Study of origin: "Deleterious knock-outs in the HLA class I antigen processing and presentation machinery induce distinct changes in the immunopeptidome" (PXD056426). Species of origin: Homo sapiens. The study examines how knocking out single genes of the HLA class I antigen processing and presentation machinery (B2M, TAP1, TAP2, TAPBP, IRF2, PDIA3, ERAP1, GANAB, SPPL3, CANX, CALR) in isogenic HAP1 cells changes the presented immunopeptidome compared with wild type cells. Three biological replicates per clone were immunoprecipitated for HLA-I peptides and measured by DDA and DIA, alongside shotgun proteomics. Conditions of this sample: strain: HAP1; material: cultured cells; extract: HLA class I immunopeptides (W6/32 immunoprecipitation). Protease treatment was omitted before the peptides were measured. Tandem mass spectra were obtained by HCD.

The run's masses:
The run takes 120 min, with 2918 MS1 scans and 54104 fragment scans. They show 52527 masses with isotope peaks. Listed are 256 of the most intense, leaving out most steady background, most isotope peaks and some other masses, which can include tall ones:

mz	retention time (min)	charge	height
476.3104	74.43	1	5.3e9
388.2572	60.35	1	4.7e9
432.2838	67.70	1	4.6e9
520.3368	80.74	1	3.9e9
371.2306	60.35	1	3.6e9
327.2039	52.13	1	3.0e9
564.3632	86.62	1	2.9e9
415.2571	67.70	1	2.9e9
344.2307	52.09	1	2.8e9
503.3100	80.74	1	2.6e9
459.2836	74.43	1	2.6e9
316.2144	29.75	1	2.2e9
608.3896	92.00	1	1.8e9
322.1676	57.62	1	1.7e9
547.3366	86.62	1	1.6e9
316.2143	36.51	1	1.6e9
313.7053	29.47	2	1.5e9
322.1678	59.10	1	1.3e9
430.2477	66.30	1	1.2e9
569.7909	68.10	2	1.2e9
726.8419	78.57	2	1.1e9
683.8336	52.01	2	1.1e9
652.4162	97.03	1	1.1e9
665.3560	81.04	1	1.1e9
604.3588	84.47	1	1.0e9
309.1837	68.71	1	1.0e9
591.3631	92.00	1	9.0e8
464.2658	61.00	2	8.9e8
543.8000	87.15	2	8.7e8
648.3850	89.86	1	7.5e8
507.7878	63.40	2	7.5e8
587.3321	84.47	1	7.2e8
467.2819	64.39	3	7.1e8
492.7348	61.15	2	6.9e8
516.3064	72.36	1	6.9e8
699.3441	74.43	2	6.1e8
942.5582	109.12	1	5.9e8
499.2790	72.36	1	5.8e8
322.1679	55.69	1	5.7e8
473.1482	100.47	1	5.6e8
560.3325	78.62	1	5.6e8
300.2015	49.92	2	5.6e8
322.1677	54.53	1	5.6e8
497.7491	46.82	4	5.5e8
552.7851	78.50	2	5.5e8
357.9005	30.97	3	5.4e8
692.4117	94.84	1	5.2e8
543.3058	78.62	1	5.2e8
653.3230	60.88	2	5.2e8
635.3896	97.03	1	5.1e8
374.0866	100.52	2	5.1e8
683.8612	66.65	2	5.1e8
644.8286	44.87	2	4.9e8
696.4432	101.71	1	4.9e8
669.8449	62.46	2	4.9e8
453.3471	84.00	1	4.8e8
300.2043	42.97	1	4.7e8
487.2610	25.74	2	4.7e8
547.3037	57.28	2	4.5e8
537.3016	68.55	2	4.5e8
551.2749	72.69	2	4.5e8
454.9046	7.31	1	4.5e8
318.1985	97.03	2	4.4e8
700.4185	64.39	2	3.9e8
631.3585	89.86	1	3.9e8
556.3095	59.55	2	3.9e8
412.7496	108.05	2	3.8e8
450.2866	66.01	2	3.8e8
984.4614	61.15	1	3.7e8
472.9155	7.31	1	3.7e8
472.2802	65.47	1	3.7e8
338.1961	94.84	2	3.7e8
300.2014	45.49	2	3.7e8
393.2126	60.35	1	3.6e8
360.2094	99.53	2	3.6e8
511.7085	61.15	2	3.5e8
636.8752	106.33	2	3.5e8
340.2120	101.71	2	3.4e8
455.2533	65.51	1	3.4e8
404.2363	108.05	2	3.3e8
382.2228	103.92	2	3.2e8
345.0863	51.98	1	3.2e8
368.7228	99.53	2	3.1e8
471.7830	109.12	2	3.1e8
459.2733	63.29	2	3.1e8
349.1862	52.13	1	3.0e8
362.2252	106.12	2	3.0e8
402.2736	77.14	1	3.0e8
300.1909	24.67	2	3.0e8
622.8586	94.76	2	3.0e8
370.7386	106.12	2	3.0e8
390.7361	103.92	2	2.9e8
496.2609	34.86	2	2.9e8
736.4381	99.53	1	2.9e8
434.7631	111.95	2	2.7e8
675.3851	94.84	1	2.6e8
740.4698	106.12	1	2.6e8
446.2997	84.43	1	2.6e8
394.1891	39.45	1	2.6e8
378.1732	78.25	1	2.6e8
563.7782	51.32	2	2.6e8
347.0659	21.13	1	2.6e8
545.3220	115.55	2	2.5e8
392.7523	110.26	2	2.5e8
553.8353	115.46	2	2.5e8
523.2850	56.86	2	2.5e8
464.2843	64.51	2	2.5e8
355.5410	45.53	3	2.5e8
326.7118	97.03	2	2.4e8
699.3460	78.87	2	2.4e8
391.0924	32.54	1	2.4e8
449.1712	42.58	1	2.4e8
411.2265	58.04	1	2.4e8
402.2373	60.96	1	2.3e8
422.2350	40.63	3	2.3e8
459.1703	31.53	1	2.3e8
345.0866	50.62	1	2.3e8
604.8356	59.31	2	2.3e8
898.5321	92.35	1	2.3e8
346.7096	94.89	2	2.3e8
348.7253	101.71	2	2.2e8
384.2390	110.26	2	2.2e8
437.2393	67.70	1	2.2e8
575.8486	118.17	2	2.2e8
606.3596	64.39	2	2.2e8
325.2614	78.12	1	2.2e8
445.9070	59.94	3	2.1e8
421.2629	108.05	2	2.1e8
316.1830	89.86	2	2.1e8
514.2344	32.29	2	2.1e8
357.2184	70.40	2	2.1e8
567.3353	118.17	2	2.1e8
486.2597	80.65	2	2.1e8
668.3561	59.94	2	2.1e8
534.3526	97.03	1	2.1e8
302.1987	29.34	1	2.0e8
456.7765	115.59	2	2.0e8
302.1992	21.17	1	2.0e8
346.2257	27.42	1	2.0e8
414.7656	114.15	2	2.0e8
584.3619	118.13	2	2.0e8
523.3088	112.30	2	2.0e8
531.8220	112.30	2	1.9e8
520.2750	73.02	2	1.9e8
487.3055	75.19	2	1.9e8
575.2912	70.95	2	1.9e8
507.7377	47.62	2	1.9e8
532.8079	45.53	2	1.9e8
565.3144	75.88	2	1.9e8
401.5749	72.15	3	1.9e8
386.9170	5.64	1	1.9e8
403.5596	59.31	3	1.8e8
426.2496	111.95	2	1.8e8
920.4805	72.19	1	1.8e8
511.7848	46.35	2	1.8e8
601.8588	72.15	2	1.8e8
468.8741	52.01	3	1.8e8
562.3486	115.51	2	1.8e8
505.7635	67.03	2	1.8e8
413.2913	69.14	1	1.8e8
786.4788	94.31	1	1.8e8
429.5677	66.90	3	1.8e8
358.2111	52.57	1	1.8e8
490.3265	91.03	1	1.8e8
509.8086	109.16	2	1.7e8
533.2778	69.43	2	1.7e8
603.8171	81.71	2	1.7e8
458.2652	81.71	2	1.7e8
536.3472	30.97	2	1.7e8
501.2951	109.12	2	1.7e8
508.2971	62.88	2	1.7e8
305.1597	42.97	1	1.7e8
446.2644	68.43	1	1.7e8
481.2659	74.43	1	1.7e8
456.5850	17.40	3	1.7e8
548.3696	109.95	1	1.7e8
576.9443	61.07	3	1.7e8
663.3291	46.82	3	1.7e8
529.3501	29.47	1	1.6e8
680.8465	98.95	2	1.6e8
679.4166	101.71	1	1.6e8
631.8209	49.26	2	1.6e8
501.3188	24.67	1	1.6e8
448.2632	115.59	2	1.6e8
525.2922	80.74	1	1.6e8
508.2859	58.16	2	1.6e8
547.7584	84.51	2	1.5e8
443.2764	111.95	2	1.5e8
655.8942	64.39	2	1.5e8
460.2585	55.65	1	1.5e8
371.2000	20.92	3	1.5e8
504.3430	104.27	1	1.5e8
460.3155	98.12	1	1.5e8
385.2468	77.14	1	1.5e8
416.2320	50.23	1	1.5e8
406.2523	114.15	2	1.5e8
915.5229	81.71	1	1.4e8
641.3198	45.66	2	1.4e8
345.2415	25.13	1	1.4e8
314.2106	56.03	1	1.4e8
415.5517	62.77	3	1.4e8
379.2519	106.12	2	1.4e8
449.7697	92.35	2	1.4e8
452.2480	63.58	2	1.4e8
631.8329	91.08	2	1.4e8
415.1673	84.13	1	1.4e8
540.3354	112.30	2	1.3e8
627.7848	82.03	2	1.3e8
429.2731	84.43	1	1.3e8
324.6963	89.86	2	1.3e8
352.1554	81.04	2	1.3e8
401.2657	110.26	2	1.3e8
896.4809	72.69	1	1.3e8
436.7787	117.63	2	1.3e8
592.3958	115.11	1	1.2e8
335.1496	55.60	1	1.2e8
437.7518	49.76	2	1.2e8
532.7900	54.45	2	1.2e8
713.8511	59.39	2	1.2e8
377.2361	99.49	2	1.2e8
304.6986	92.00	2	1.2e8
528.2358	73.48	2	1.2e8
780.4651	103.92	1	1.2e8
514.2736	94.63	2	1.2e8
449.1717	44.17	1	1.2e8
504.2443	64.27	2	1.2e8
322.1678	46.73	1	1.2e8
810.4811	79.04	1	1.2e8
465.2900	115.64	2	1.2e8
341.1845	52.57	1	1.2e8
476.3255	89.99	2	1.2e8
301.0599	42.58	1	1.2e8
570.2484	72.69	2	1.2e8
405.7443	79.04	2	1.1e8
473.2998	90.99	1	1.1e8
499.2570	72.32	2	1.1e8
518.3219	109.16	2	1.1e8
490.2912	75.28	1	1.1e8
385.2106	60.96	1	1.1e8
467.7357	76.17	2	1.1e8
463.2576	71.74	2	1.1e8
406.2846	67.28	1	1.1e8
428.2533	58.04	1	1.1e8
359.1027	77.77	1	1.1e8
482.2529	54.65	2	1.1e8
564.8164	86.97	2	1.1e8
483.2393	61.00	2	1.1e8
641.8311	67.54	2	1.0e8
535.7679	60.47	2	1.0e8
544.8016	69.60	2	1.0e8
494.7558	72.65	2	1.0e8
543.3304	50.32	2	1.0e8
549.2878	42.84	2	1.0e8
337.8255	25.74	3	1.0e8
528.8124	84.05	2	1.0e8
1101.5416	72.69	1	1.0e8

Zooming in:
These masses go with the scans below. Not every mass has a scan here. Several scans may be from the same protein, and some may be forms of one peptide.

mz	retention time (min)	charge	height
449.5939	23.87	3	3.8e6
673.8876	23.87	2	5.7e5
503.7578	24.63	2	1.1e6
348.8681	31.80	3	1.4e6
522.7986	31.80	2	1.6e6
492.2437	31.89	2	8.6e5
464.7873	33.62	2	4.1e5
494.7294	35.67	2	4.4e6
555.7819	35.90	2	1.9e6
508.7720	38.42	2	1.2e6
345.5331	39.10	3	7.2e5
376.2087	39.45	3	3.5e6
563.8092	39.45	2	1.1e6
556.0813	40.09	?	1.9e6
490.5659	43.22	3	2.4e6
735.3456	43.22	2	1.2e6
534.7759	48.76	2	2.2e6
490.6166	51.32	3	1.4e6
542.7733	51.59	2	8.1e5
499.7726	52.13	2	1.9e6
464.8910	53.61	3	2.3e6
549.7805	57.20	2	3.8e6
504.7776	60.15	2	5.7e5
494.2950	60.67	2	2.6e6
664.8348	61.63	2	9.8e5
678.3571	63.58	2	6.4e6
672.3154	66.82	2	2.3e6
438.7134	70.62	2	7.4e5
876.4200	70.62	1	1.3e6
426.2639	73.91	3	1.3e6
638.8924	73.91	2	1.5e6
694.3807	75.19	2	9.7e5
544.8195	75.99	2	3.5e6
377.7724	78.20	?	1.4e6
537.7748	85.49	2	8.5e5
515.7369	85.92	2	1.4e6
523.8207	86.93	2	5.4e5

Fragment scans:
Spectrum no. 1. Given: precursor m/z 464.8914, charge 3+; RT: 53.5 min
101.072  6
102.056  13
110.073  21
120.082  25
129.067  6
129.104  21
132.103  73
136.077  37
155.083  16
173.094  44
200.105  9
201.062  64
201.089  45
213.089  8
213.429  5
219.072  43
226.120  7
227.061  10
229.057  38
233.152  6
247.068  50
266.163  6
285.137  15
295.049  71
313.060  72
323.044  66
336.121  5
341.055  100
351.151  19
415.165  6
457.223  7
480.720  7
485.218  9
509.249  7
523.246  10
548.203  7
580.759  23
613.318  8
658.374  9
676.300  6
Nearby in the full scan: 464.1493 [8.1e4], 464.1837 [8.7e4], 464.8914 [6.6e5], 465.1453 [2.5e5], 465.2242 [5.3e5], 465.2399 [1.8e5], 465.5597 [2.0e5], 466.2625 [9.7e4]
Explained peaks:
132.103 → y(1) +I
233.152 → y(2) +T
201.089 → b(2) +AE
485.218 → b(4) +FH
613.318 → b(5) +K
523.246 → b(9)++
580.759 → b(10)++ +D
173.094 → a(2)
457.223 → a(4)
336.121 → DYG internal
548.203 → PDYGD internal
102.056 → imm E
110.073 → imm H
120.082 → imm F
136.077 → imm Y
Plausible peptides: {"AEFHKPDYGDTI": "70%", "AEFHKPDYGDTL": "25%"}
Source protein: Protein TANC2 (TANC2, Q9HCD6) (or a close relative)

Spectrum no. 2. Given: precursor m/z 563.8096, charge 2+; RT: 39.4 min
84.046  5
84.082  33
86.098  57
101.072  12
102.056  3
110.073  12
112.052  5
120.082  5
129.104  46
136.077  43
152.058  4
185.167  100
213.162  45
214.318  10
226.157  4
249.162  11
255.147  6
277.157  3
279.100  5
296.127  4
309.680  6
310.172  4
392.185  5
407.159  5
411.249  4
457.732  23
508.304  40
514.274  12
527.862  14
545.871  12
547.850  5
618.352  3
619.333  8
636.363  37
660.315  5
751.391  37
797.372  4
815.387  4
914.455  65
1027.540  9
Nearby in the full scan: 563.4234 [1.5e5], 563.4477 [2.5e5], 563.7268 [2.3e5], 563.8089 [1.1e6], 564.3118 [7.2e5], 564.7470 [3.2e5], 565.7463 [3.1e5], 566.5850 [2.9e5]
Explained peaks:
255.147 → y(2) +HV
411.249 → y(3) +R
508.304 → y(4) +P
636.363 → y(5) +Q
751.391 → y(6) +D
914.455 → y(7) +Y
457.732 → y(7)++
1027.540 → y(8) +L
514.274 → y(8)++
213.162 → b(2) +VL
310.172 → y(5)-NH3++
185.167 → a(2)
249.162 → LY-CO internal
277.157 → LY internal
279.100 → YD internal
392.185 → LYD internal
407.159 → YDQ internal
84.046 → imm Q-NH3
86.098 → imm L/I
101.072 → imm Q
110.073 → imm H
136.077 → imm Y
Plausible peptides: {"VLYDQPRHV": "99%"}
Source protein: Mediator of RNA polymerase II transcription subunit 12 (MED12, Q93074)

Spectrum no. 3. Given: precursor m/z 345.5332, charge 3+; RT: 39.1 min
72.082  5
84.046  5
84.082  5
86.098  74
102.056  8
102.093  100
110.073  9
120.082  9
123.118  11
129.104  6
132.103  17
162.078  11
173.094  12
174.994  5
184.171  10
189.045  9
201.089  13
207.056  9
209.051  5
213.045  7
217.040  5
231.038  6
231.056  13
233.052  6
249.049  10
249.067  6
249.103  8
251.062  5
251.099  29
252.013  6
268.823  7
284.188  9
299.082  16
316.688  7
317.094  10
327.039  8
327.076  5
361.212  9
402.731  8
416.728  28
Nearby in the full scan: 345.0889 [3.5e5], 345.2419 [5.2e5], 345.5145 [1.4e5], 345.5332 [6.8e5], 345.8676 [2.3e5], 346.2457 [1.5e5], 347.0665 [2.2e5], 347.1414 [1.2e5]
Explained peaks:
132.103 → y(1) +L
361.212 → y(6)++
201.089 → b(2) +AE
416.728 → b(7)++
173.094 → a(2)
84.046 → imm E-H2O
86.098 → imm L/I
102.056 → imm E
110.073 → imm H
Plausible peptides: {"AELHRPQAL": "99%"}
Source protein: Bridge-like lipid transfer protein family member 3A (BLTP3A, Q6BDS2)

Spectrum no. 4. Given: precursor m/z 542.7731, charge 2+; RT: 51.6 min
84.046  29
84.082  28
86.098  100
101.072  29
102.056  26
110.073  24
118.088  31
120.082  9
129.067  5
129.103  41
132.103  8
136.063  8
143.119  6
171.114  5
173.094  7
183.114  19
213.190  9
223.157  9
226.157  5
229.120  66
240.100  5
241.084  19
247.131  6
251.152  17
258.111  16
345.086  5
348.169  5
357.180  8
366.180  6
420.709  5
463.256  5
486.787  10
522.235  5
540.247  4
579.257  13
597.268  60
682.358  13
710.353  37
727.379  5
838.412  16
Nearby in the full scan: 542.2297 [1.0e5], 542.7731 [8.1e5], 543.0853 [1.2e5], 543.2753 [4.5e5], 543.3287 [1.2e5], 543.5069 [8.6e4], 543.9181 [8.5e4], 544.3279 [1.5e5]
Explained peaks:
118.088 → y(1) +V
247.131 → y(2) +E
251.152 → b(2) +HL
366.180 → b(3) +D
540.247 → b(5) +SS
597.268 → b(6) +G
710.353 → b(7) +L
838.412 → b(8) +Q
229.120 → y(2)-H2O
357.180 → y(3)-H2O
348.169 → b(3)-H2O
522.235 → b(5)-H2O
579.257 → b(6)-H2O
223.157 → a(2)
682.358 → a(7)
143.119 → GL-CO internal
171.114 → GL internal
240.100 → QE-H2O internal
258.111 → QE internal
84.046 → imm E-H2O
86.098 → imm L/I
101.072 → imm Q
102.056 → imm E
110.073 → imm H
Plausible peptides: {"HLDSSGLQEV": "99%"}
Source protein: M-phase inducer phosphatase 3 (CDC25C, P30307)

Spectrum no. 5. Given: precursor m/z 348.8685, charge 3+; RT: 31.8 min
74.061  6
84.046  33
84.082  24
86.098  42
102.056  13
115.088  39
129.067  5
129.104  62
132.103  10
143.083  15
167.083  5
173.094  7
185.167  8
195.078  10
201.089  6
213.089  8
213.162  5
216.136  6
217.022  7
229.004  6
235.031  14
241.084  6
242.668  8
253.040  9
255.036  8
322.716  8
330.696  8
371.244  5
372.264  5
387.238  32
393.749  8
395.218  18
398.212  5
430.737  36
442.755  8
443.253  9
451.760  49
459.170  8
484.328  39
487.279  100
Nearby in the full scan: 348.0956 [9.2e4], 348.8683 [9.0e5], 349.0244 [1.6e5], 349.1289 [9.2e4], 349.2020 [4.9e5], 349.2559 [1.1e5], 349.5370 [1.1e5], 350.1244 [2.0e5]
Explained peaks:
132.103 → y(1) +L
322.716 → y(5)++
387.238 → y(6)++ +E
451.760 → y(7)++ +E
487.279 → y(8)++ +A
143.083 → b(2) +AA
371.244 → y(3)-H2O
442.755 → y(7)-H2O++
398.212 → b(7)-NH3++
115.088 → a(2)
173.094 → AE-CO internal
201.089 → AE internal
74.061 → imm T
84.046 → imm E-H2O
86.098 → imm L/I
102.056 → imm E
Plausible peptides: {"AAEERVRTL": "99%"}
Source protein: Centriolin (CNTRL, Q7Z7A1)

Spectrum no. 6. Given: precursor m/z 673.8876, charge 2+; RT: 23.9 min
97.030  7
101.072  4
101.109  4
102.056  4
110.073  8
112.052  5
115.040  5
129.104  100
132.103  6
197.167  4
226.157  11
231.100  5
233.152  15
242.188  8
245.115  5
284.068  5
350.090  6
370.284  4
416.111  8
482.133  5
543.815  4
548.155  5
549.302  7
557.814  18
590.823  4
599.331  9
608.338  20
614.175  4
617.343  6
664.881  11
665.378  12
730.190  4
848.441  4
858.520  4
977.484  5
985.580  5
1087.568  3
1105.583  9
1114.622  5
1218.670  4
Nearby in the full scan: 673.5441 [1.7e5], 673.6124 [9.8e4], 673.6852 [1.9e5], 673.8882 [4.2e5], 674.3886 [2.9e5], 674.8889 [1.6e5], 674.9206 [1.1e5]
Explained peaks:
132.103 → y(1) +L
233.152 → y(2) +T
848.441 → y(7)
977.484 → y(8) +E
1105.583 → y(9) +K
1218.670 → y(10) +L
242.188 → b(2) +KL
370.284 → b(3) +K
985.580 → b(8)
1114.622 → b(9) +E
557.814 → b(9)++
608.338 → b(10)++ +T
1087.568 → y(9)-H2O
549.302 → b(9)-NH3++
599.331 → b(10)-H2O++
101.109 → a(1)
664.881 → precursor-H2O++
665.378 → precursor-NH3++
231.100 → TE internal
101.072 → imm Q
102.056 → imm E
Plausible peptides: {"KLKEKTEQETL": "99%"}
Source protein: Sperm-associated antigen 5 (SPAG5, Q96R06)

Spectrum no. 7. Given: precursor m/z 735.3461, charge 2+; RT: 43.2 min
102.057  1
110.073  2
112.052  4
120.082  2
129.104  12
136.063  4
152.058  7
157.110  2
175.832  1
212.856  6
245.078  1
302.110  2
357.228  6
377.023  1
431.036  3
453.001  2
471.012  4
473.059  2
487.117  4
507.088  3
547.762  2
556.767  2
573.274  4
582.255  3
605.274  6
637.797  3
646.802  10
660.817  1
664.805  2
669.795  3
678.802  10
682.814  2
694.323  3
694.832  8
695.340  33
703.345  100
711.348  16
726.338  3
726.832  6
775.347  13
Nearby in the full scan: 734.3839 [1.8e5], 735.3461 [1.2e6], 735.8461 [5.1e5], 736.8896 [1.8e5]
Explained peaks:
695.340 → y(5)
775.347 → b(6)
547.762 → b(8)++ +YR
605.274 → b(9)++ +D
669.795 → b(10)++ +E
711.348 → b(6)-CH4SO
357.228 → a(3)
703.345 → precursor-CH4SO++
726.338 → precursor-H2O++
726.832 → precursor-NH3++
102.057 → imm E
Plausible peptides: {"REVM(ox)QDYRDEL": "90%"}
Source protein: Condensin-2 complex subunit D3 (NCAPD3, P42695)

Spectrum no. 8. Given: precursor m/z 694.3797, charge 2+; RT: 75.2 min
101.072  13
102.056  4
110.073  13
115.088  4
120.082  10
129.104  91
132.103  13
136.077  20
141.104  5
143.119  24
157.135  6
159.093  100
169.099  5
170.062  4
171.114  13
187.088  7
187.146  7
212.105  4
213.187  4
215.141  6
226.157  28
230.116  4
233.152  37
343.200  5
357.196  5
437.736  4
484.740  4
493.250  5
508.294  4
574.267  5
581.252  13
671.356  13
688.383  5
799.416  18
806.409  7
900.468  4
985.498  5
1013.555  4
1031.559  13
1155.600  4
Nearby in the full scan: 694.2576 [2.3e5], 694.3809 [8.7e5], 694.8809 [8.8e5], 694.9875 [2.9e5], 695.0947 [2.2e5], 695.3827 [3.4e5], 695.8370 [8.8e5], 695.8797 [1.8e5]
Explained peaks:
132.103 → y(1) +I
233.152 → y(2) +T
806.409 → y(8)
1031.559 → y(10) +PK
171.114 → b(2) +AV
357.196 → b(3) +W
1155.600 → b(11)
215.141 → y(2)-H2O
343.200 → y(3)-H2O
1013.555 → y(10)-H2O
143.119 → a(2)
141.104 → PA-CO internal
169.099 → PA internal
212.105 → QT-H2O internal
226.157 → PK internal
230.116 → QT internal
508.294 → PKPAGG internal
574.267 → PAGGYQ internal
101.072 → imm Q
136.077 → imm Y
159.093 → imm W
Plausible peptides: {"AVWPKPAGGYQTI": "90%"}
Source protein: E3 ubiquitin-protein ligase Praja-2 (PJA2, O43164)

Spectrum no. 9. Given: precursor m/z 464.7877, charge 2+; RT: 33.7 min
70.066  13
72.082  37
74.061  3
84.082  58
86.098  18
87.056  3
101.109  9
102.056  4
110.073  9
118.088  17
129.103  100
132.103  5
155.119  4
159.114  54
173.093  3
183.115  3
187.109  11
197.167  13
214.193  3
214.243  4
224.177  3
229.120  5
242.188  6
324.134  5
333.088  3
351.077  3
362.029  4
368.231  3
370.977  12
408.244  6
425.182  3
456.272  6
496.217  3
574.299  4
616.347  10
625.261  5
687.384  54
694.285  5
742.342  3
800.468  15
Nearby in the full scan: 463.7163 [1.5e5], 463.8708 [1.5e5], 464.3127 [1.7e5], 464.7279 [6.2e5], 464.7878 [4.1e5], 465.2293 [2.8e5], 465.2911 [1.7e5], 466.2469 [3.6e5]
Explained peaks:
132.103 → y(1) +L
616.347 → y(6)
687.384 → y(7) +A
800.468 → y(8) +I
242.188 → b(2) +KI
368.231 → y(3)-NH3
224.177 → b(2)-H2O
101.109 → a(1)
214.193 → a(2)
456.272 → precursor-NH3++
70.066 → imm P
84.082 → imm K-NH3
86.098 → imm L/I
Plausible peptides: {"KIAGSSPRL": "99%"}
Source protein: Condensin-2 complex subunit D3 (NCAPD3, P42695)

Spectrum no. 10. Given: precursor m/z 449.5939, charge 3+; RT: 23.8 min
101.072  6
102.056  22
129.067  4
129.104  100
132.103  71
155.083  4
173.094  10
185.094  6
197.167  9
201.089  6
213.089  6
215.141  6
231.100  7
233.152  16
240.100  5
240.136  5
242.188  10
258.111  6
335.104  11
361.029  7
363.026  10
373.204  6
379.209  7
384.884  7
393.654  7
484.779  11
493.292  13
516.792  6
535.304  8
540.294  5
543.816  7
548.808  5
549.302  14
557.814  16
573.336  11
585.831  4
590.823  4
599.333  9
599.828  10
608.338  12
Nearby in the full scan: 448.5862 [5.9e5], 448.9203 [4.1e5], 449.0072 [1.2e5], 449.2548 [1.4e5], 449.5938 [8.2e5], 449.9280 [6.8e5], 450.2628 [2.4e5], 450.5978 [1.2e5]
Same neutral mass as scan 6, in a different charge state and at about the same time. Shared peaks include scan 6's b(2), b(9)++, b(10)++, y(1) and y(2).
Explained peaks:
132.103 → y(1) +L
233.152 → y(2) +T
242.188 → b(2) +KL
493.292 → b(8)++
557.814 → b(9)++ +E
608.338 → b(10)++ +T
215.141 → y(2)-H2O
484.779 → b(8)-NH3++
548.808 → b(9)-H2O++
549.302 → b(9)-NH3++
599.333 → b(10)-H2O++
599.828 → b(10)-NH3++
101.072 → imm Q
102.056 → imm E
Plausible peptides: {"KLKEKTEQETL": "90%"}
Source protein: Sperm-associated antigen 5 (SPAG5, Q96R06)

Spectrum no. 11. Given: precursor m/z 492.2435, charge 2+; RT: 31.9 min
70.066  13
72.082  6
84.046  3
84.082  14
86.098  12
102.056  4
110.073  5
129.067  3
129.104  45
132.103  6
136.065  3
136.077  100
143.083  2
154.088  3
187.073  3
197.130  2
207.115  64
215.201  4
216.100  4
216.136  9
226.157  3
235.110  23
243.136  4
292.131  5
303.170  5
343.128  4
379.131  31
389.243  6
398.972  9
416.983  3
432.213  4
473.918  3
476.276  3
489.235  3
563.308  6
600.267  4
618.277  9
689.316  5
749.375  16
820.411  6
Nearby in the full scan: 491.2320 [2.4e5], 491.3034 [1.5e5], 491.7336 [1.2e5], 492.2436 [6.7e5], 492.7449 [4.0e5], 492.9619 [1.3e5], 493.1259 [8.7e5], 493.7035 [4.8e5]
Explained peaks:
132.103 → y(1) +L
389.243 → y(3) +KE
476.276 → y(4) +S
563.308 → y(5) +S
749.375 → y(7) +GE
820.411 → y(8) +A
235.110 → b(2) +YA
292.131 → b(3) +G
243.136 → y(2)-H2O
207.115 → a(2)
129.067 → AG internal
187.073 → GE internal
216.136 → SK internal
303.170 → SSK internal
432.213 → ESSK internal
84.046 → imm E-H2O
84.082 → imm K-NH3
86.098 → imm L/I
102.056 → imm E
136.077 → imm Y
Plausible peptides: {"YAGESSKEL": "99%"}
Source protein: Protein TANC2 (TANC2, Q9HCD6)

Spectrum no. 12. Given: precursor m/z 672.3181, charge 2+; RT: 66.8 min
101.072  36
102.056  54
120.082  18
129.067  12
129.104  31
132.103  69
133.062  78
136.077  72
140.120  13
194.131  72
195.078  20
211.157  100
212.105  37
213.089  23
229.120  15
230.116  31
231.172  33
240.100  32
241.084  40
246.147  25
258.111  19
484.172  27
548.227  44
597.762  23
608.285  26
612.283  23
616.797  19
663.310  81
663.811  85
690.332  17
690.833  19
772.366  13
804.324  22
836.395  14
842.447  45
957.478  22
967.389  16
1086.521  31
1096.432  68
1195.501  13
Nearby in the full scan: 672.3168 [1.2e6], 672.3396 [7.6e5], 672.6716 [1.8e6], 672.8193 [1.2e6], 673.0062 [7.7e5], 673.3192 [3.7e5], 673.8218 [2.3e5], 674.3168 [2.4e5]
Explained peaks:
132.103 → y(1) +L
231.172 → y(2) +V
842.447 → y(6)
957.478 → y(7) +D
1086.521 → y(8) +E
608.285 → y(9)++ +E
258.111 → b(2) +QE
240.100 → b(2)-H2O
241.084 → b(2)-NH3
484.172 → b(4)-H2O
804.324 → b(6)-NH3
967.389 → b(7)-NH3
1096.432 → b(8)-NH3
548.227 → b(8)-H2O++
1195.501 → b(9)-NH3
597.762 → b(9)-H2O++
101.072 → a(1)
230.116 → a(2)
663.310 → precursor-H2O++
229.120 → EV internal
612.283 → YRYE internal
102.056 → imm E
136.077 → imm Y
663.811 → precursor-H2O++ M+1
Plausible peptides: {"QEEDYRYEVL": "99%"}
Source protein: E3 ubiquitin-protein ligase ARIH1 (ARIH1, Q9Y4X5)

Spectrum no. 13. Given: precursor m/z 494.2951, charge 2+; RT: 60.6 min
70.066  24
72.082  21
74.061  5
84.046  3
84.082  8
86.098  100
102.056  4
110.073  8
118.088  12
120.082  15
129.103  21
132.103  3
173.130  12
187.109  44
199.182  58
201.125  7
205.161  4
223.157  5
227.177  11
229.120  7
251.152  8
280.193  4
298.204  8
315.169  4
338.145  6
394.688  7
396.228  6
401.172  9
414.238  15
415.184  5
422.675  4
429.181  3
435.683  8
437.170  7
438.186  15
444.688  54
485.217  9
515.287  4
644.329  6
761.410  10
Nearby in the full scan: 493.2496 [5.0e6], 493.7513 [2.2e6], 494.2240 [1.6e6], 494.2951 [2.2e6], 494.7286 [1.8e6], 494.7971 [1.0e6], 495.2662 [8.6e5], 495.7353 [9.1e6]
Explained peaks:
118.088 → y(1) +V
761.410 → y(7)
227.177 → b(2) +LL
229.120 → y(2)-H2O
199.182 → a(2)
315.169 → GEK internal
414.238 → GEKV internal
72.082 → imm V
74.061 → imm T
84.046 → imm E-H2O
84.082 → imm K-NH3
86.098 → imm L/I
102.056 → imm E
Plausible peptides: {"LLGEKVTEV": "90%"}
Source protein: Protein TANC2 (TANC2, Q9HCD6)

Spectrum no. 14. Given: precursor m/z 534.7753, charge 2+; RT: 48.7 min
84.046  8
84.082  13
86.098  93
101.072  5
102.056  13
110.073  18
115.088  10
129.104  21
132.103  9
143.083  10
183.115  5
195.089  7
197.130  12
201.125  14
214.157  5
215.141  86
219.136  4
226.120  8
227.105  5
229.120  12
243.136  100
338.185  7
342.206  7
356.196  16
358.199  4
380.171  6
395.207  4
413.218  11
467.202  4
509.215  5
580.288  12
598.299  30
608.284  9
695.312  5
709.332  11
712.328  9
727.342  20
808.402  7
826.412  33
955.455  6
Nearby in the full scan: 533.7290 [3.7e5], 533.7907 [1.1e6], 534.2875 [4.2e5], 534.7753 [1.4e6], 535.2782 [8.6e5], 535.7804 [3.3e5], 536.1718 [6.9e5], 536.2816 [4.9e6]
Explained peaks:
132.103 → y(1) +L
598.299 → y(5)
826.412 → y(7) +ID
243.136 → b(2) +EL
229.120 → y(2)-NH3
580.288 → y(5)-H2O
695.312 → y(6)-H2O
808.402 → y(7)-H2O
102.056 → a(1)
215.141 → a(2)
342.206 → LID internal
467.202 → HQSN internal
84.046 → imm E-H2O
86.098 → imm L/I
101.072 → imm Q
110.073 → imm H
Plausible peptides: {"ELIDHQSNL": "85%", "something else": "15%"}

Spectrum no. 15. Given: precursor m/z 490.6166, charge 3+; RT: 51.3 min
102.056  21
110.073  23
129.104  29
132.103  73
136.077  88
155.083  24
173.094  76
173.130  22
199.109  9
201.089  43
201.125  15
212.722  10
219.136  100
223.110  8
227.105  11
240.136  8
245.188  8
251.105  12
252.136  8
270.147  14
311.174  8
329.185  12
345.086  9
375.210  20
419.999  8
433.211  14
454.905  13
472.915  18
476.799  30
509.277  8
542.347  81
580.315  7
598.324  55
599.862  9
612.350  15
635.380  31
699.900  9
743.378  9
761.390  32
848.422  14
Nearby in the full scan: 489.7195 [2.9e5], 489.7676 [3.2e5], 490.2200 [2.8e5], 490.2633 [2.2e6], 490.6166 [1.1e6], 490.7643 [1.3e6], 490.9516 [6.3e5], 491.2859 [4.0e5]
Explained peaks:
132.103 → y(1) +L
245.188 → y(2) +L
542.347 → y(9)++
599.862 → y(10)++ +D
635.380 → y(11)++ +A
699.900 → y(12)++ +E
201.089 → b(2) +AE
173.094 → a(2)
102.056 → imm E
Plausible peptides: {"AEADPEKVKKELL": "99%"}
Source protein: Translation initiation factor IF-2, mitochondrial (MTIF2, P46199)

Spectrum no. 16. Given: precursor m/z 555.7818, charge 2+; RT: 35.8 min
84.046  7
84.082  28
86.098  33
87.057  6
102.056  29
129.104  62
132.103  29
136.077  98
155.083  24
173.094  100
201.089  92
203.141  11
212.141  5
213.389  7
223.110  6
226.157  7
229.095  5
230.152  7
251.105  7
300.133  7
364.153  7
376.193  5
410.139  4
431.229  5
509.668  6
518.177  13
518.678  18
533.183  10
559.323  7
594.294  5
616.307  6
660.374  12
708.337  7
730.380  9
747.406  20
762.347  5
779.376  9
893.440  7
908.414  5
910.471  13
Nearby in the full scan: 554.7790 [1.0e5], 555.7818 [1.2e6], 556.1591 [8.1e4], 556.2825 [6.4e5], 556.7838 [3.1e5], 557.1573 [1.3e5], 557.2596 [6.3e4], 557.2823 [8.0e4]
Explained peaks:
132.103 → y(1) +L
203.141 → y(2) +A
431.229 → y(4) +NN
559.323 → y(5) +K
660.374 → y(6) +T
747.406 → y(7) +S
910.471 → y(8) +Y
201.089 → b(2) +AE
364.153 → b(3) +Y
908.414 → b(8)
730.380 → y(7)-NH3
893.440 → y(8)-NH3
173.094 → a(2)
212.141 → TK-H2O internal
223.110 → YS-CO internal
229.095 → NN internal
230.152 → TK internal
251.105 → YS internal
300.133 → NNA internal
84.046 → imm E-H2O
84.082 → imm K-NH3
86.098 → imm L/I
87.057 → imm N
102.056 → imm E
136.077 → imm Y
Plausible peptides: {"AEYSTKNNAL": "99%"}
Source protein: Signal peptidase complex subunit 3 (SPCS3, P61009)

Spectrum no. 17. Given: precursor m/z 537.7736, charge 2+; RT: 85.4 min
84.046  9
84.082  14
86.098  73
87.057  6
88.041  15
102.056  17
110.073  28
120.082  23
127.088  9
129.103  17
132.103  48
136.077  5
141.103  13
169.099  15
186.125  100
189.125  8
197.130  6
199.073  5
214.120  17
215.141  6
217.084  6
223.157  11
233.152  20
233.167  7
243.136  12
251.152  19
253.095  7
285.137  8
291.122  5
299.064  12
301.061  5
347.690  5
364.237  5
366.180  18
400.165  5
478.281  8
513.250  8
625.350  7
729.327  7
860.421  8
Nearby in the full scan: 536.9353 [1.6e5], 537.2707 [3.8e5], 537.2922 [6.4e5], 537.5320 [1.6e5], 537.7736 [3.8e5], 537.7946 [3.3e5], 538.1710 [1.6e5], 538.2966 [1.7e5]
Explained peaks: none made
Plausible peptides: unassigned

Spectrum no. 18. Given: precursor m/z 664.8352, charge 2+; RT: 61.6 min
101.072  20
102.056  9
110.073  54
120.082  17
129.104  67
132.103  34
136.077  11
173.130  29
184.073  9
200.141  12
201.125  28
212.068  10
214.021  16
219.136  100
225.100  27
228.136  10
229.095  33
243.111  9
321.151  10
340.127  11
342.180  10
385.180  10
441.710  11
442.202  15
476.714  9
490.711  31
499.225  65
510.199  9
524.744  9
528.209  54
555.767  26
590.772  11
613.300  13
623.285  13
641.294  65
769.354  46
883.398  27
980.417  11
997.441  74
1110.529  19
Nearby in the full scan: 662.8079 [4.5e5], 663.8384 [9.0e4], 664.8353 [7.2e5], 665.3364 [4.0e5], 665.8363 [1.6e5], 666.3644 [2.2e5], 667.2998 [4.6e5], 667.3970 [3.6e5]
Explained peaks:
132.103 → y(1) +L
219.136 → y(2) +S
225.100 → b(2) +HS
528.209 → b(5) +SSE
641.294 → b(6) +I
321.151 → b(6)++
769.354 → b(7) +Q
385.180 → b(7)++
883.398 → b(8) +N
442.202 → b(8)++
997.441 → b(9) +N
499.225 → b(9)++
1110.529 → b(10) +I
555.767 → b(10)++
201.125 → y(2)-H2O
510.199 → b(5)-H2O
623.285 → b(6)-H2O
980.417 → b(9)-NH3
490.711 → b(9)-NH3++
590.772 → b(11)-NH3++
613.300 → a(6)
200.141 → NI-CO internal
228.136 → NI internal
229.095 → NN internal
243.111 → QN internal
342.180 → NNI internal
101.072 → imm Q
102.056 → imm E
110.073 → imm H
Plausible peptides: {"HSSSEIQNNISL": "99%"}
Source protein: Protein TANC2 (TANC2, Q9HCD6)

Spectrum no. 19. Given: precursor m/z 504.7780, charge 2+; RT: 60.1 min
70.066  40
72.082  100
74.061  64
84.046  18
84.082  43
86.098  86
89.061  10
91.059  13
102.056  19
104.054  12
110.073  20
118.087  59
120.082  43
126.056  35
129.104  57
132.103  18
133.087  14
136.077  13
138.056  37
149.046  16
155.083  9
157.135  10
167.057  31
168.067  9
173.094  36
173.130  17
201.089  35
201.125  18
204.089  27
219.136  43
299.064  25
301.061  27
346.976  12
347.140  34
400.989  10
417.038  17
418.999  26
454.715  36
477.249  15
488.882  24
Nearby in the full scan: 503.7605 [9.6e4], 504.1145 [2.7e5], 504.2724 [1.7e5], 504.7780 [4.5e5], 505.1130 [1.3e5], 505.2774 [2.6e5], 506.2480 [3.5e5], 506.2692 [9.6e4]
Explained peaks:
118.087 → y(1) +V
219.136 → y(2) +T
201.089 → b(2) +AE
201.125 → y(2)-H2O
173.094 → a(2)
72.082 → imm V
74.061 → imm T
84.046 → imm E-H2O
84.082 → imm K-NH3
86.098 → imm L/I
102.056 → imm E
120.082 → imm F
Plausible peptides: {"AELKGSGFTV": "90%"}
Source protein: Mediator of RNA polymerase II transcription subunit 12 (MED12, Q93074)

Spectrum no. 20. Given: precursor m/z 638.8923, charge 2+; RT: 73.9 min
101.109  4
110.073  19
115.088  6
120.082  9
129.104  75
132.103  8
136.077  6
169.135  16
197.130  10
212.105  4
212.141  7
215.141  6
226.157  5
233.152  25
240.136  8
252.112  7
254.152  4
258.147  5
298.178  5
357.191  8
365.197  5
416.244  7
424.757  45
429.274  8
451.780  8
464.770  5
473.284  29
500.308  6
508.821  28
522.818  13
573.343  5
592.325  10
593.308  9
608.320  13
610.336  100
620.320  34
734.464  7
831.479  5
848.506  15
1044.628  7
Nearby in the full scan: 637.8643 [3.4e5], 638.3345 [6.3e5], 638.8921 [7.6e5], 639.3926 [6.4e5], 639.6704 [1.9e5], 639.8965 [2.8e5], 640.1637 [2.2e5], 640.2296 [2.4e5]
Explained peaks:
132.103 → y(1) +L
233.152 → y(2) +T
429.274 → y(4) +PV
258.147 → b(2) +KE
734.464 → b(6)
848.506 → b(7) +N
424.757 → b(7)++
473.284 → b(8)++ +P
1044.628 → b(9) +V
522.818 → b(9)++
573.343 → b(10)++ +T
215.141 → y(2)-H2O
240.136 → b(2)-H2O
831.479 → b(7)-NH3
416.244 → b(7)-NH3++
464.770 → b(8)-NH3++
101.109 → a(1)
298.178 → PVT internal
365.197 → LHN internal
110.073 → imm H
Plausible peptides: {"KELILHNPVTL": "99%"}
Source protein: Probable ATP-dependent RNA helicase DDX56 (DDX56, Q9NY93)

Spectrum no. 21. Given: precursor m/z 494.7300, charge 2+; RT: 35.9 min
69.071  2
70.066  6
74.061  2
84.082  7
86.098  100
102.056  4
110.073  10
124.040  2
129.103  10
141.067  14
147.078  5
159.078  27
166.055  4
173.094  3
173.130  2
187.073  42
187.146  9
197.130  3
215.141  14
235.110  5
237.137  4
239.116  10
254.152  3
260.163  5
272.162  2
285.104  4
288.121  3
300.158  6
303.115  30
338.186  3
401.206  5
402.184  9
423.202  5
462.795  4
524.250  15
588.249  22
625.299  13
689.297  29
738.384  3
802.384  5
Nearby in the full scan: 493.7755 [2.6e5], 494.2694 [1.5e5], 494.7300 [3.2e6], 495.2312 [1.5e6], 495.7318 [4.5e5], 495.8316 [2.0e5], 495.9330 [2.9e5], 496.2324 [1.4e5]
Explained peaks:
166.055 → y(1) +M(ox)
303.115 → y(2) +H
402.184 → y(3) +V
588.249 → y(5) +GE
689.297 → y(6) +T
802.384 → y(7) +I
187.073 → b(2) +GE
300.158 → b(3) +I
401.206 → b(4) +T
239.116 → y(2)-CH4SO
285.104 → y(2)-H2O
338.186 → y(3)-CH4SO
524.250 → y(5)-CH4SO
625.299 → y(6)-CH4SO
738.384 → y(7)-CH4SO
159.078 → a(2)
272.162 → a(3)
187.146 → IT-CO internal
197.130 → IT-H2O internal
215.141 → IT internal
237.137 → VH internal
288.121 → TGE internal
423.202 → GEVH internal
74.061 → imm T
86.098 → imm L/I
102.056 → imm E
110.073 → imm H
Plausible peptides: {"GEITGEVHM(ox)": "99%"}
Source protein: Filamin-B (FLNB, O75369)

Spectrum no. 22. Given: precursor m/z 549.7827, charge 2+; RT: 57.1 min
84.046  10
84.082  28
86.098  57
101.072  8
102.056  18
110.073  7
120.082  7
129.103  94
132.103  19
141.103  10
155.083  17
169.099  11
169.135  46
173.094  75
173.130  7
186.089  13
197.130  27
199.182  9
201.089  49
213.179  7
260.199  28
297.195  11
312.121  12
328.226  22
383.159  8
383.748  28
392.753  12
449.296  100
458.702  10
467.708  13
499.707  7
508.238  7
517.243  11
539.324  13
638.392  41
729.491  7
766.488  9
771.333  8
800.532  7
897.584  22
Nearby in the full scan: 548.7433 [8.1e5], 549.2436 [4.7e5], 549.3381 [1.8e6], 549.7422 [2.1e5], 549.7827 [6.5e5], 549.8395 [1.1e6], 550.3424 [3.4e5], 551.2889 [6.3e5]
Explained peaks:
132.103 → y(1) +L
328.226 → y(3) +PV
771.333 → b(8)
312.121 → b(3)-H2O
383.159 → b(4)-H2O
102.056 → a(1)
84.046 → imm E-H2O
86.098 → imm L/I
101.072 → imm Q
Plausible peptides: {"EEAAGQGQPVL": "60%", "something else": "40%"}
Source protein: MAP kinase-interacting serine/threonine-protein kinase 2 (MKNK2, Q9HBH9), if the peptide is right

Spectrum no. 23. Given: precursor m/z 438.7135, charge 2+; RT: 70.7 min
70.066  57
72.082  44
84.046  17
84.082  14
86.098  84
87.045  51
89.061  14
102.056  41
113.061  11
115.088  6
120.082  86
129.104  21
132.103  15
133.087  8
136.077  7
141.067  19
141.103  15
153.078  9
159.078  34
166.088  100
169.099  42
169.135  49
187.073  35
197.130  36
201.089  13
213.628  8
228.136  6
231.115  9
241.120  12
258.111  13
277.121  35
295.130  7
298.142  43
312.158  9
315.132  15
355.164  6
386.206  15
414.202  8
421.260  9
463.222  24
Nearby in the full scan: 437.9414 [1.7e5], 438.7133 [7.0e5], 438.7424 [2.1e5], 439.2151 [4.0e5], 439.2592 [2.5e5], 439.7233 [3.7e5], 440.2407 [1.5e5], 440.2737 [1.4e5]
Explained peaks:
166.088 → y(1) +F
295.130 → y(2) +E
463.222 → y(4) +PA
187.073 → b(2) +GE
258.111 → b(3) +A
315.132 → b(4) +G
414.202 → b(5) +V
277.121 → y(2)-H2O
159.078 → a(2)
386.206 → a(5)
141.103 → PA-CO internal
169.099 → PA internal
169.135 → VP-CO internal
197.130 → VP internal
201.089 → EA internal
228.136 → AGV internal
298.142 → PAE internal
70.066 → imm P
72.082 → imm V
84.046 → imm E-H2O
102.056 → imm E
120.082 → imm F
Plausible peptides: {"GEAGVPAEF": "99%"}
Source protein: Filamin-B (FLNB, O75369)

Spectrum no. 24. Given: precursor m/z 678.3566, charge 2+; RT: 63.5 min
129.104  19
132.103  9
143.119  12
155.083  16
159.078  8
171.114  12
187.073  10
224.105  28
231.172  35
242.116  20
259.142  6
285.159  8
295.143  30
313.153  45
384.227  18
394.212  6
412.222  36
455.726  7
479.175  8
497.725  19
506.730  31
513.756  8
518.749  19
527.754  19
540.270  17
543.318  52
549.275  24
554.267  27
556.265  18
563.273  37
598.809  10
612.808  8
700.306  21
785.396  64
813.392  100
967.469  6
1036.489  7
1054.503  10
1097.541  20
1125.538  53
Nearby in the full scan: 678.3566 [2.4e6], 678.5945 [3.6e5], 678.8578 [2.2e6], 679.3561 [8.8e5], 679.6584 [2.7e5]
Explained peaks:
132.103 → y(1) +L
231.172 → y(2) +V
543.318 → y(6)
187.073 → b(2) +GE
700.306 → b(7)
813.392 → b(8) +I
455.726 → b(9)++ +P
967.469 → b(10) +G
1054.503 → b(11) +S
527.754 → b(11)++
1125.538 → b(12) +A
563.273 → b(12)++
612.808 → b(13)++ +V
1036.489 → b(11)-H2O
518.749 → b(11)-H2O++
554.267 → b(12)-H2O++
159.078 → a(2)
785.396 → a(8)
1097.541 → a(12)
143.119 → AV-CO internal
155.083 → PG internal
171.114 → AV internal
224.105 → PGS-H2O internal
242.116 → PGS internal
285.159 → GNI internal
313.153 → PGSA internal
412.222 → PGSAV internal
Plausible peptides: {"GEEGRGNIPGSAVL": "99%"}
Source protein: Peptidyl-prolyl cis-trans isomerase FKBP9 (FKBP9, O95302)

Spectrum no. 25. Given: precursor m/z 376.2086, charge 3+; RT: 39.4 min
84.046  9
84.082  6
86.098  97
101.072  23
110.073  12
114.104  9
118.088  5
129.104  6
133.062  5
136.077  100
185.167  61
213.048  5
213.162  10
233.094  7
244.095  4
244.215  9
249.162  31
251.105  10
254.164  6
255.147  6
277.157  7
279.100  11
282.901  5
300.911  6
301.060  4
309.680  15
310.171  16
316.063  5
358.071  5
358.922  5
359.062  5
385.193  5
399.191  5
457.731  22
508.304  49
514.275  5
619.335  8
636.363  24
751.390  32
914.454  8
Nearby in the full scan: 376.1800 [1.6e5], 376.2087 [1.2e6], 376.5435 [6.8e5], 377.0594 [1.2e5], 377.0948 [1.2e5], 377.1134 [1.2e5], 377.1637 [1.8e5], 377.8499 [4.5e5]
The same neutral mass as scan 2, at another charge and at about the same time. The peaks in common include that scan's b(2), y(2), y(4), y(5), y(6), y(7), y(7)++ and y(8)++.
Explained peaks:
118.088 → y(1) +V
255.147 → y(2) +H
508.304 → y(4) +PR
636.363 → y(5) +Q
751.390 → y(6) +D
914.454 → y(7) +Y
457.731 → y(7)++
514.275 → y(8)++ +L
213.162 → b(2) +VL
619.335 → y(5)-NH3
310.171 → y(5)-NH3++
185.167 → a(2)
244.095 → DQ internal
249.162 → LY-CO internal
251.105 → YD-CO internal
254.164 → PR internal
277.157 → LY internal
279.100 → YD internal
84.046 → imm Q-NH3
86.098 → imm L/I
101.072 → imm Q
110.073 → imm H
136.077 → imm Y
Plausible peptides: {"VLYDQPRHV": "99%"}
Source protein: Mediator of RNA polymerase II transcription subunit 12 (MED12, Q93074)

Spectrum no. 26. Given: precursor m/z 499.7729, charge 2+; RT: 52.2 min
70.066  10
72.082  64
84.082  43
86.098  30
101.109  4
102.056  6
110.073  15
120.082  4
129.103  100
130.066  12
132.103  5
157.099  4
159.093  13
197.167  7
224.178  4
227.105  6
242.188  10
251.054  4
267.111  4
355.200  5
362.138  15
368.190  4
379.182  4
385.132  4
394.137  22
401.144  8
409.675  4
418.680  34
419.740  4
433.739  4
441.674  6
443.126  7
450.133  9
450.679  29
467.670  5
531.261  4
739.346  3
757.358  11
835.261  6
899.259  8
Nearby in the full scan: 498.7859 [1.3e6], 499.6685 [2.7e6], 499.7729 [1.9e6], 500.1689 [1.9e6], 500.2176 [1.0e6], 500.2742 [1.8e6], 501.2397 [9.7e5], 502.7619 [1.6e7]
Explained peaks: none made
Plausible peptides: no peptide assigned

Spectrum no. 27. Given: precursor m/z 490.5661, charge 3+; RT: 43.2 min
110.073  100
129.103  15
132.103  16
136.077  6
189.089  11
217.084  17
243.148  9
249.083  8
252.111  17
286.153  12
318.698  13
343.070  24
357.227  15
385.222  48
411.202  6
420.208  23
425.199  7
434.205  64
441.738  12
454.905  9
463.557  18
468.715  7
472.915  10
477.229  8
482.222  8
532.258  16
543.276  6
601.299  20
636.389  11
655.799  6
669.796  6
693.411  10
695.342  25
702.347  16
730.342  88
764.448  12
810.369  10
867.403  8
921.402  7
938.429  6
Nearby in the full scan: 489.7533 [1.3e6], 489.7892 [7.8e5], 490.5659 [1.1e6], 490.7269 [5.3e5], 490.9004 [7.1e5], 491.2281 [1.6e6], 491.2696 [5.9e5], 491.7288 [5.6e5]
Explained peaks:
132.103 → y(1) +L
695.342 → y(5)
810.369 → y(6) +D
286.153 → b(2) +RE
385.222 → b(3) +V
532.258 → b(4) +M(ox)
669.796 → b(10)++
357.227 → a(3)
136.077 → imm Y
Plausible peptides: {"REVM(ox)QDYRDEL": "99%"}
Source protein: Condensin-2 complex subunit D3 (NCAPD3, P42695)

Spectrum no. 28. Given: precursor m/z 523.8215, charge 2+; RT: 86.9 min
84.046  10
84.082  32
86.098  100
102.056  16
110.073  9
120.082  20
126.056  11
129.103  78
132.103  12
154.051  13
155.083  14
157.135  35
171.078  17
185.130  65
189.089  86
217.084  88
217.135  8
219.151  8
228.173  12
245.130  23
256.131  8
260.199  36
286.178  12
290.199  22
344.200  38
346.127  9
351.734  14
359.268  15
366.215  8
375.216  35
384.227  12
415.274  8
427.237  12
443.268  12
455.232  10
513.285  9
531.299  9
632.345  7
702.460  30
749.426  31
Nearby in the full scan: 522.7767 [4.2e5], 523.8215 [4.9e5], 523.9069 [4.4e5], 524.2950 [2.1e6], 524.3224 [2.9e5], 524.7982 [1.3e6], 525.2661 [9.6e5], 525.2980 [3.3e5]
Explained peaks:
366.215 → y(3) +FTV
749.426 → y(7)
375.216 → y(7)++
185.130 → b(2) +AL
157.135 → a(2)
256.131 → PGT internal
384.227 → PGTK internal
531.299 → PGTKF internal
632.345 → PGTKFT internal
84.082 → imm K-NH3
86.098 → imm L/I
120.082 → imm F
Plausible peptides: {"ALLPGTKFTV": "90%"}
Source protein: Sacsin (SACS, Q9NZJ4)

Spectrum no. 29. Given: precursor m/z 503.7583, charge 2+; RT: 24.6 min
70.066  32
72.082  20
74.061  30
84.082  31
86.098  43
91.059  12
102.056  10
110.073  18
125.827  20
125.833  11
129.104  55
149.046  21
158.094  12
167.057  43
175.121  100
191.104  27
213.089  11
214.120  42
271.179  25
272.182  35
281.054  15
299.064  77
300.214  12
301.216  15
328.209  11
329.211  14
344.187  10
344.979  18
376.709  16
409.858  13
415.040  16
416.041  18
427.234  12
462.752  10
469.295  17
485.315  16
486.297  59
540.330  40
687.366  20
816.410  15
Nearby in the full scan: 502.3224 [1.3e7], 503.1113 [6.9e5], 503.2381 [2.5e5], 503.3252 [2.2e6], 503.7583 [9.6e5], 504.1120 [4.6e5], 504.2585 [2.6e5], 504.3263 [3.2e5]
Explained peaks:
191.104 → y(2) +TA
469.295 → b(4)
540.330 → b(5) +A
687.366 → b(6) +M(ox)
344.187 → b(6)++
816.410 → b(7) +E
74.061 → imm T
86.098 → imm L/I
102.056 → imm E
Plausible peptides: {"RLAQAM(ox)ETA": "99%"}
Source protein: E3 ubiquitin-protein ligase Praja-2 (PJA2, O43164) (or a close relative)

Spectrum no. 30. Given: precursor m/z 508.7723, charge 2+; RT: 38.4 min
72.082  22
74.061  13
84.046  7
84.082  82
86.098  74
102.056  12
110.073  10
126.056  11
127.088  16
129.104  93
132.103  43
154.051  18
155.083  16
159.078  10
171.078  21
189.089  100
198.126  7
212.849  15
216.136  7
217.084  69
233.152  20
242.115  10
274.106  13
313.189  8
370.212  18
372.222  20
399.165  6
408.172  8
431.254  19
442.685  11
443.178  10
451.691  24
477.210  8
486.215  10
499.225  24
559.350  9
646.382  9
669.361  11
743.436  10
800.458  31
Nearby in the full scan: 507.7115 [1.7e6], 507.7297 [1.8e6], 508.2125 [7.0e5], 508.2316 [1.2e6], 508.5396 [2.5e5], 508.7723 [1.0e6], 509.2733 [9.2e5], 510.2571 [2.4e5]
Explained peaks:
132.103 → y(1) +L
233.152 → y(2) +T
431.254 → y(4) +PT
559.350 → y(5) +K
646.382 → y(6) +S
743.436 → y(7) +P
372.222 → y(7)++
800.458 → y(8) +G
217.084 → b(2) +SE
274.106 → b(3) +G
189.089 → a(2)
127.088 → GP-CO internal
155.083 → GP internal
198.126 → SK-H2O internal
216.136 → SK internal
242.115 → GPS internal
313.189 → PSK internal
370.212 → GPSK internal
74.061 → imm T
84.046 → imm E-H2O
84.082 → imm K-NH3
86.098 → imm L/I
102.056 → imm E
Plausible peptides: {"SEGPSKPTTL": "99%"}
Source protein: F-BAR domain only protein 2 (FCHO2, Q0JRZ9)

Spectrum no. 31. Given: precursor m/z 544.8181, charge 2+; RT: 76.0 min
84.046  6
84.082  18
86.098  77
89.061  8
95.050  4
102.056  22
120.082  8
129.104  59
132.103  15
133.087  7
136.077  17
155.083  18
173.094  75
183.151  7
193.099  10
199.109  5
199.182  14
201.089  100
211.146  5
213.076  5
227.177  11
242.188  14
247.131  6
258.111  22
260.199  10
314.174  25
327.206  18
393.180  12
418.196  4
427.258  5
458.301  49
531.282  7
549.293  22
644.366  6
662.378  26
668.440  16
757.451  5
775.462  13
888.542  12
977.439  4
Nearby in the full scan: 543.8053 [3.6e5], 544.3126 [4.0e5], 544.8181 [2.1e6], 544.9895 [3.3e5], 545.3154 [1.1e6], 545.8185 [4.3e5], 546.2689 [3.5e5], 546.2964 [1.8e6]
Explained peaks:
132.103 → y(1) +L
247.131 → y(2) +D
549.293 → y(5) +KSS
662.378 → y(6) +L
775.462 → y(7) +L
888.542 → y(8) +L
201.089 → b(2) +AE
314.174 → b(3) +L
427.258 → b(4) +L
668.440 → b(6) +LK
531.282 → y(5)-H2O
644.366 → y(6)-H2O
757.451 → y(7)-H2O
173.094 → a(2)
199.182 → LL-CO internal
227.177 → LL internal
242.188 → LK internal
418.196 → KSSD internal
84.046 → imm E-H2O
84.082 → imm K-NH3
86.098 → imm L/I
102.056 → imm E
Plausible peptides: {"AELLLKSSDL": "99%"}
Source protein: Mediator of RNA polymerase II transcription subunit 12 (MED12, Q93074)

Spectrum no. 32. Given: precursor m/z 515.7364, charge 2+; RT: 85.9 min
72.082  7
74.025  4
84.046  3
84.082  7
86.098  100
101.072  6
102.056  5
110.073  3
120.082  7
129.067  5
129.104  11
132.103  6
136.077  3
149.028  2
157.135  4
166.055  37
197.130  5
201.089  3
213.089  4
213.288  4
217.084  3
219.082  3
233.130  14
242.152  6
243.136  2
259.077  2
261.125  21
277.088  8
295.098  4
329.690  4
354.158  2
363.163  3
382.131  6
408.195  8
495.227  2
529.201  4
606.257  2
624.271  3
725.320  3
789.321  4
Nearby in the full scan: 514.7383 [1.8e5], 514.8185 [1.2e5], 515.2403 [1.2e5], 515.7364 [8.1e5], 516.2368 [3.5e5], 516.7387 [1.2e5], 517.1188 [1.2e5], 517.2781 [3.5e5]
Explained peaks:
166.055 → y(1) +M(ox)
295.098 → y(2) +E
382.131 → y(3) +S
529.201 → y(4) +F
789.321 → y(6) +PY
129.067 → b(2) +GA
242.152 → b(3) +L
277.088 → y(2)-H2O
725.320 → y(6)-CH4SO
101.072 → a(2)
217.084 → SE internal
233.130 → PY-CO internal
261.125 → PY internal
408.195 → PYF internal
495.227 → PYFS internal
624.271 → PYFSE internal
84.046 → imm E-H2O
86.098 → imm L/I
102.056 → imm E
120.082 → imm F
136.077 → imm Y
Plausible peptides: {"GALPYFSEM(ox)": "99%"}
Source protein: Integrator complex subunit 11 (INTS11, Q5TA45)

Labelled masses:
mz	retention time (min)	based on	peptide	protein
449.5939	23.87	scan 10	KLKEKTEQETL	SPAG5
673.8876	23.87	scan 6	KLKEKTEQETL	SPAG5
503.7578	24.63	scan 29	RLAQAM(ox)ETA	PJA2 (or a close relative)
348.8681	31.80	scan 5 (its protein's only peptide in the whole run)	AAEERVRTL	CNTRL (rests on one peptide)
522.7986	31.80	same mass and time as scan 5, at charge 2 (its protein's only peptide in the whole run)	AAEERVRTL	CNTRL (rests on one peptide)
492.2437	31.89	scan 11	YAGESSKEL	TANC2
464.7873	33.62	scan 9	KIAGSSPRL	NCAPD3
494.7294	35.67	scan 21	GEITGEVHM(ox)	FLNB
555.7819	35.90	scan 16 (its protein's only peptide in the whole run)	AEYSTKNNAL	SPCS3 (rests on one peptide)
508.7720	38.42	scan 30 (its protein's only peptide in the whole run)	SEGPSKPTTL	FCHO2 (rests on one peptide)
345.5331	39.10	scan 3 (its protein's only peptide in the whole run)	AELHRPQAL	BLTP3A (rests on one peptide)
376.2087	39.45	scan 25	VLYDQPRHV	MED12
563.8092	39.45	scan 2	VLYDQPRHV	MED12
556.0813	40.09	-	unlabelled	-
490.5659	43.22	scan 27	REVM(ox)QDYRDEL	NCAPD3
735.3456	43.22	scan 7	REVM(ox)QDYRDEL	NCAPD3
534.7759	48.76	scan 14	ELIDHQSNL	-
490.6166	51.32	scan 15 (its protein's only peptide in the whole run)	AEADPEKVKKELL	MTIF2 (rests on one peptide)
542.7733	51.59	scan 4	HLDSSGLQEV	CDC25C
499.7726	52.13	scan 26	unlabelled	-
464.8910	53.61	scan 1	AEFHKPDYGDTI (I or L uncertain)	TANC2 (or a close relative)
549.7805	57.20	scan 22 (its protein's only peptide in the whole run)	EEAAGQGQPVL (uncertain)	MKNK2, if the peptide is right (rests on one peptide)
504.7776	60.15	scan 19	AELKGSGFTV	MED12
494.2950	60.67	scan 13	LLGEKVTEV	TANC2
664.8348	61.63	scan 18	HSSSEIQNNISL	TANC2
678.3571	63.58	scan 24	GEEGRGNIPGSAVL	FKBP9
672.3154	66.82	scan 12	QEEDYRYEVL	ARIH1
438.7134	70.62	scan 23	GEAGVPAEF	FLNB
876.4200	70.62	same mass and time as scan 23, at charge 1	GEAGVPAEF	FLNB
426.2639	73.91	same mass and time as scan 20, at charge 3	KELILHNPVTL	DDX56
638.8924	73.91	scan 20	KELILHNPVTL	DDX56
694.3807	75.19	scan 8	AVWPKPAGGYQTI	PJA2
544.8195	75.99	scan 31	AELLLKSSDL	MED12
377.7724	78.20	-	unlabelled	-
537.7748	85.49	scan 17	unlabelled	-
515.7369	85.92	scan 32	GALPYFSEM(ox)	INTS11
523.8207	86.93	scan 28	ALLPGTKFTV	SACS

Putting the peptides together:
- Scans 1, 11, 13 and 18: 4 peptides of Protein TANC2 (TANC2, Q9HCD6). These scans cover residues 97-105, 197-205, 547-558 and 619-630 of its 1990 residues. 1 of the peptides could also come from a close relative.
- Scans 2, 19, 25 and 31: 3 peptides of Mediator of RNA polymerase II transcription subunit 12 (MED12, Q93074). These scans cover residues 724-732, 905-914 and 1233-1242 of its 2177 residues.
- Scans 7, 9 and 27: 2 peptides of Condensin-2 complex subunit D3 (NCAPD3, P42695). These scans cover residues 724-732 and 1228-1238 of its 1498 residues.
- Scans 8 and 29: 2 peptides of E3 ubiquitin-protein ligase Praja-2 (PJA2, O43164). These scans cover residues 19-31 and 582-590 of its 708 residues. 1 of the peptides could also come from a close relative.
- Scans 21 and 23: 2 peptides of Filamin-B (FLNB, O75369). These scans cover residues 1758-1766 and 2206-2214 of its 2602 residues.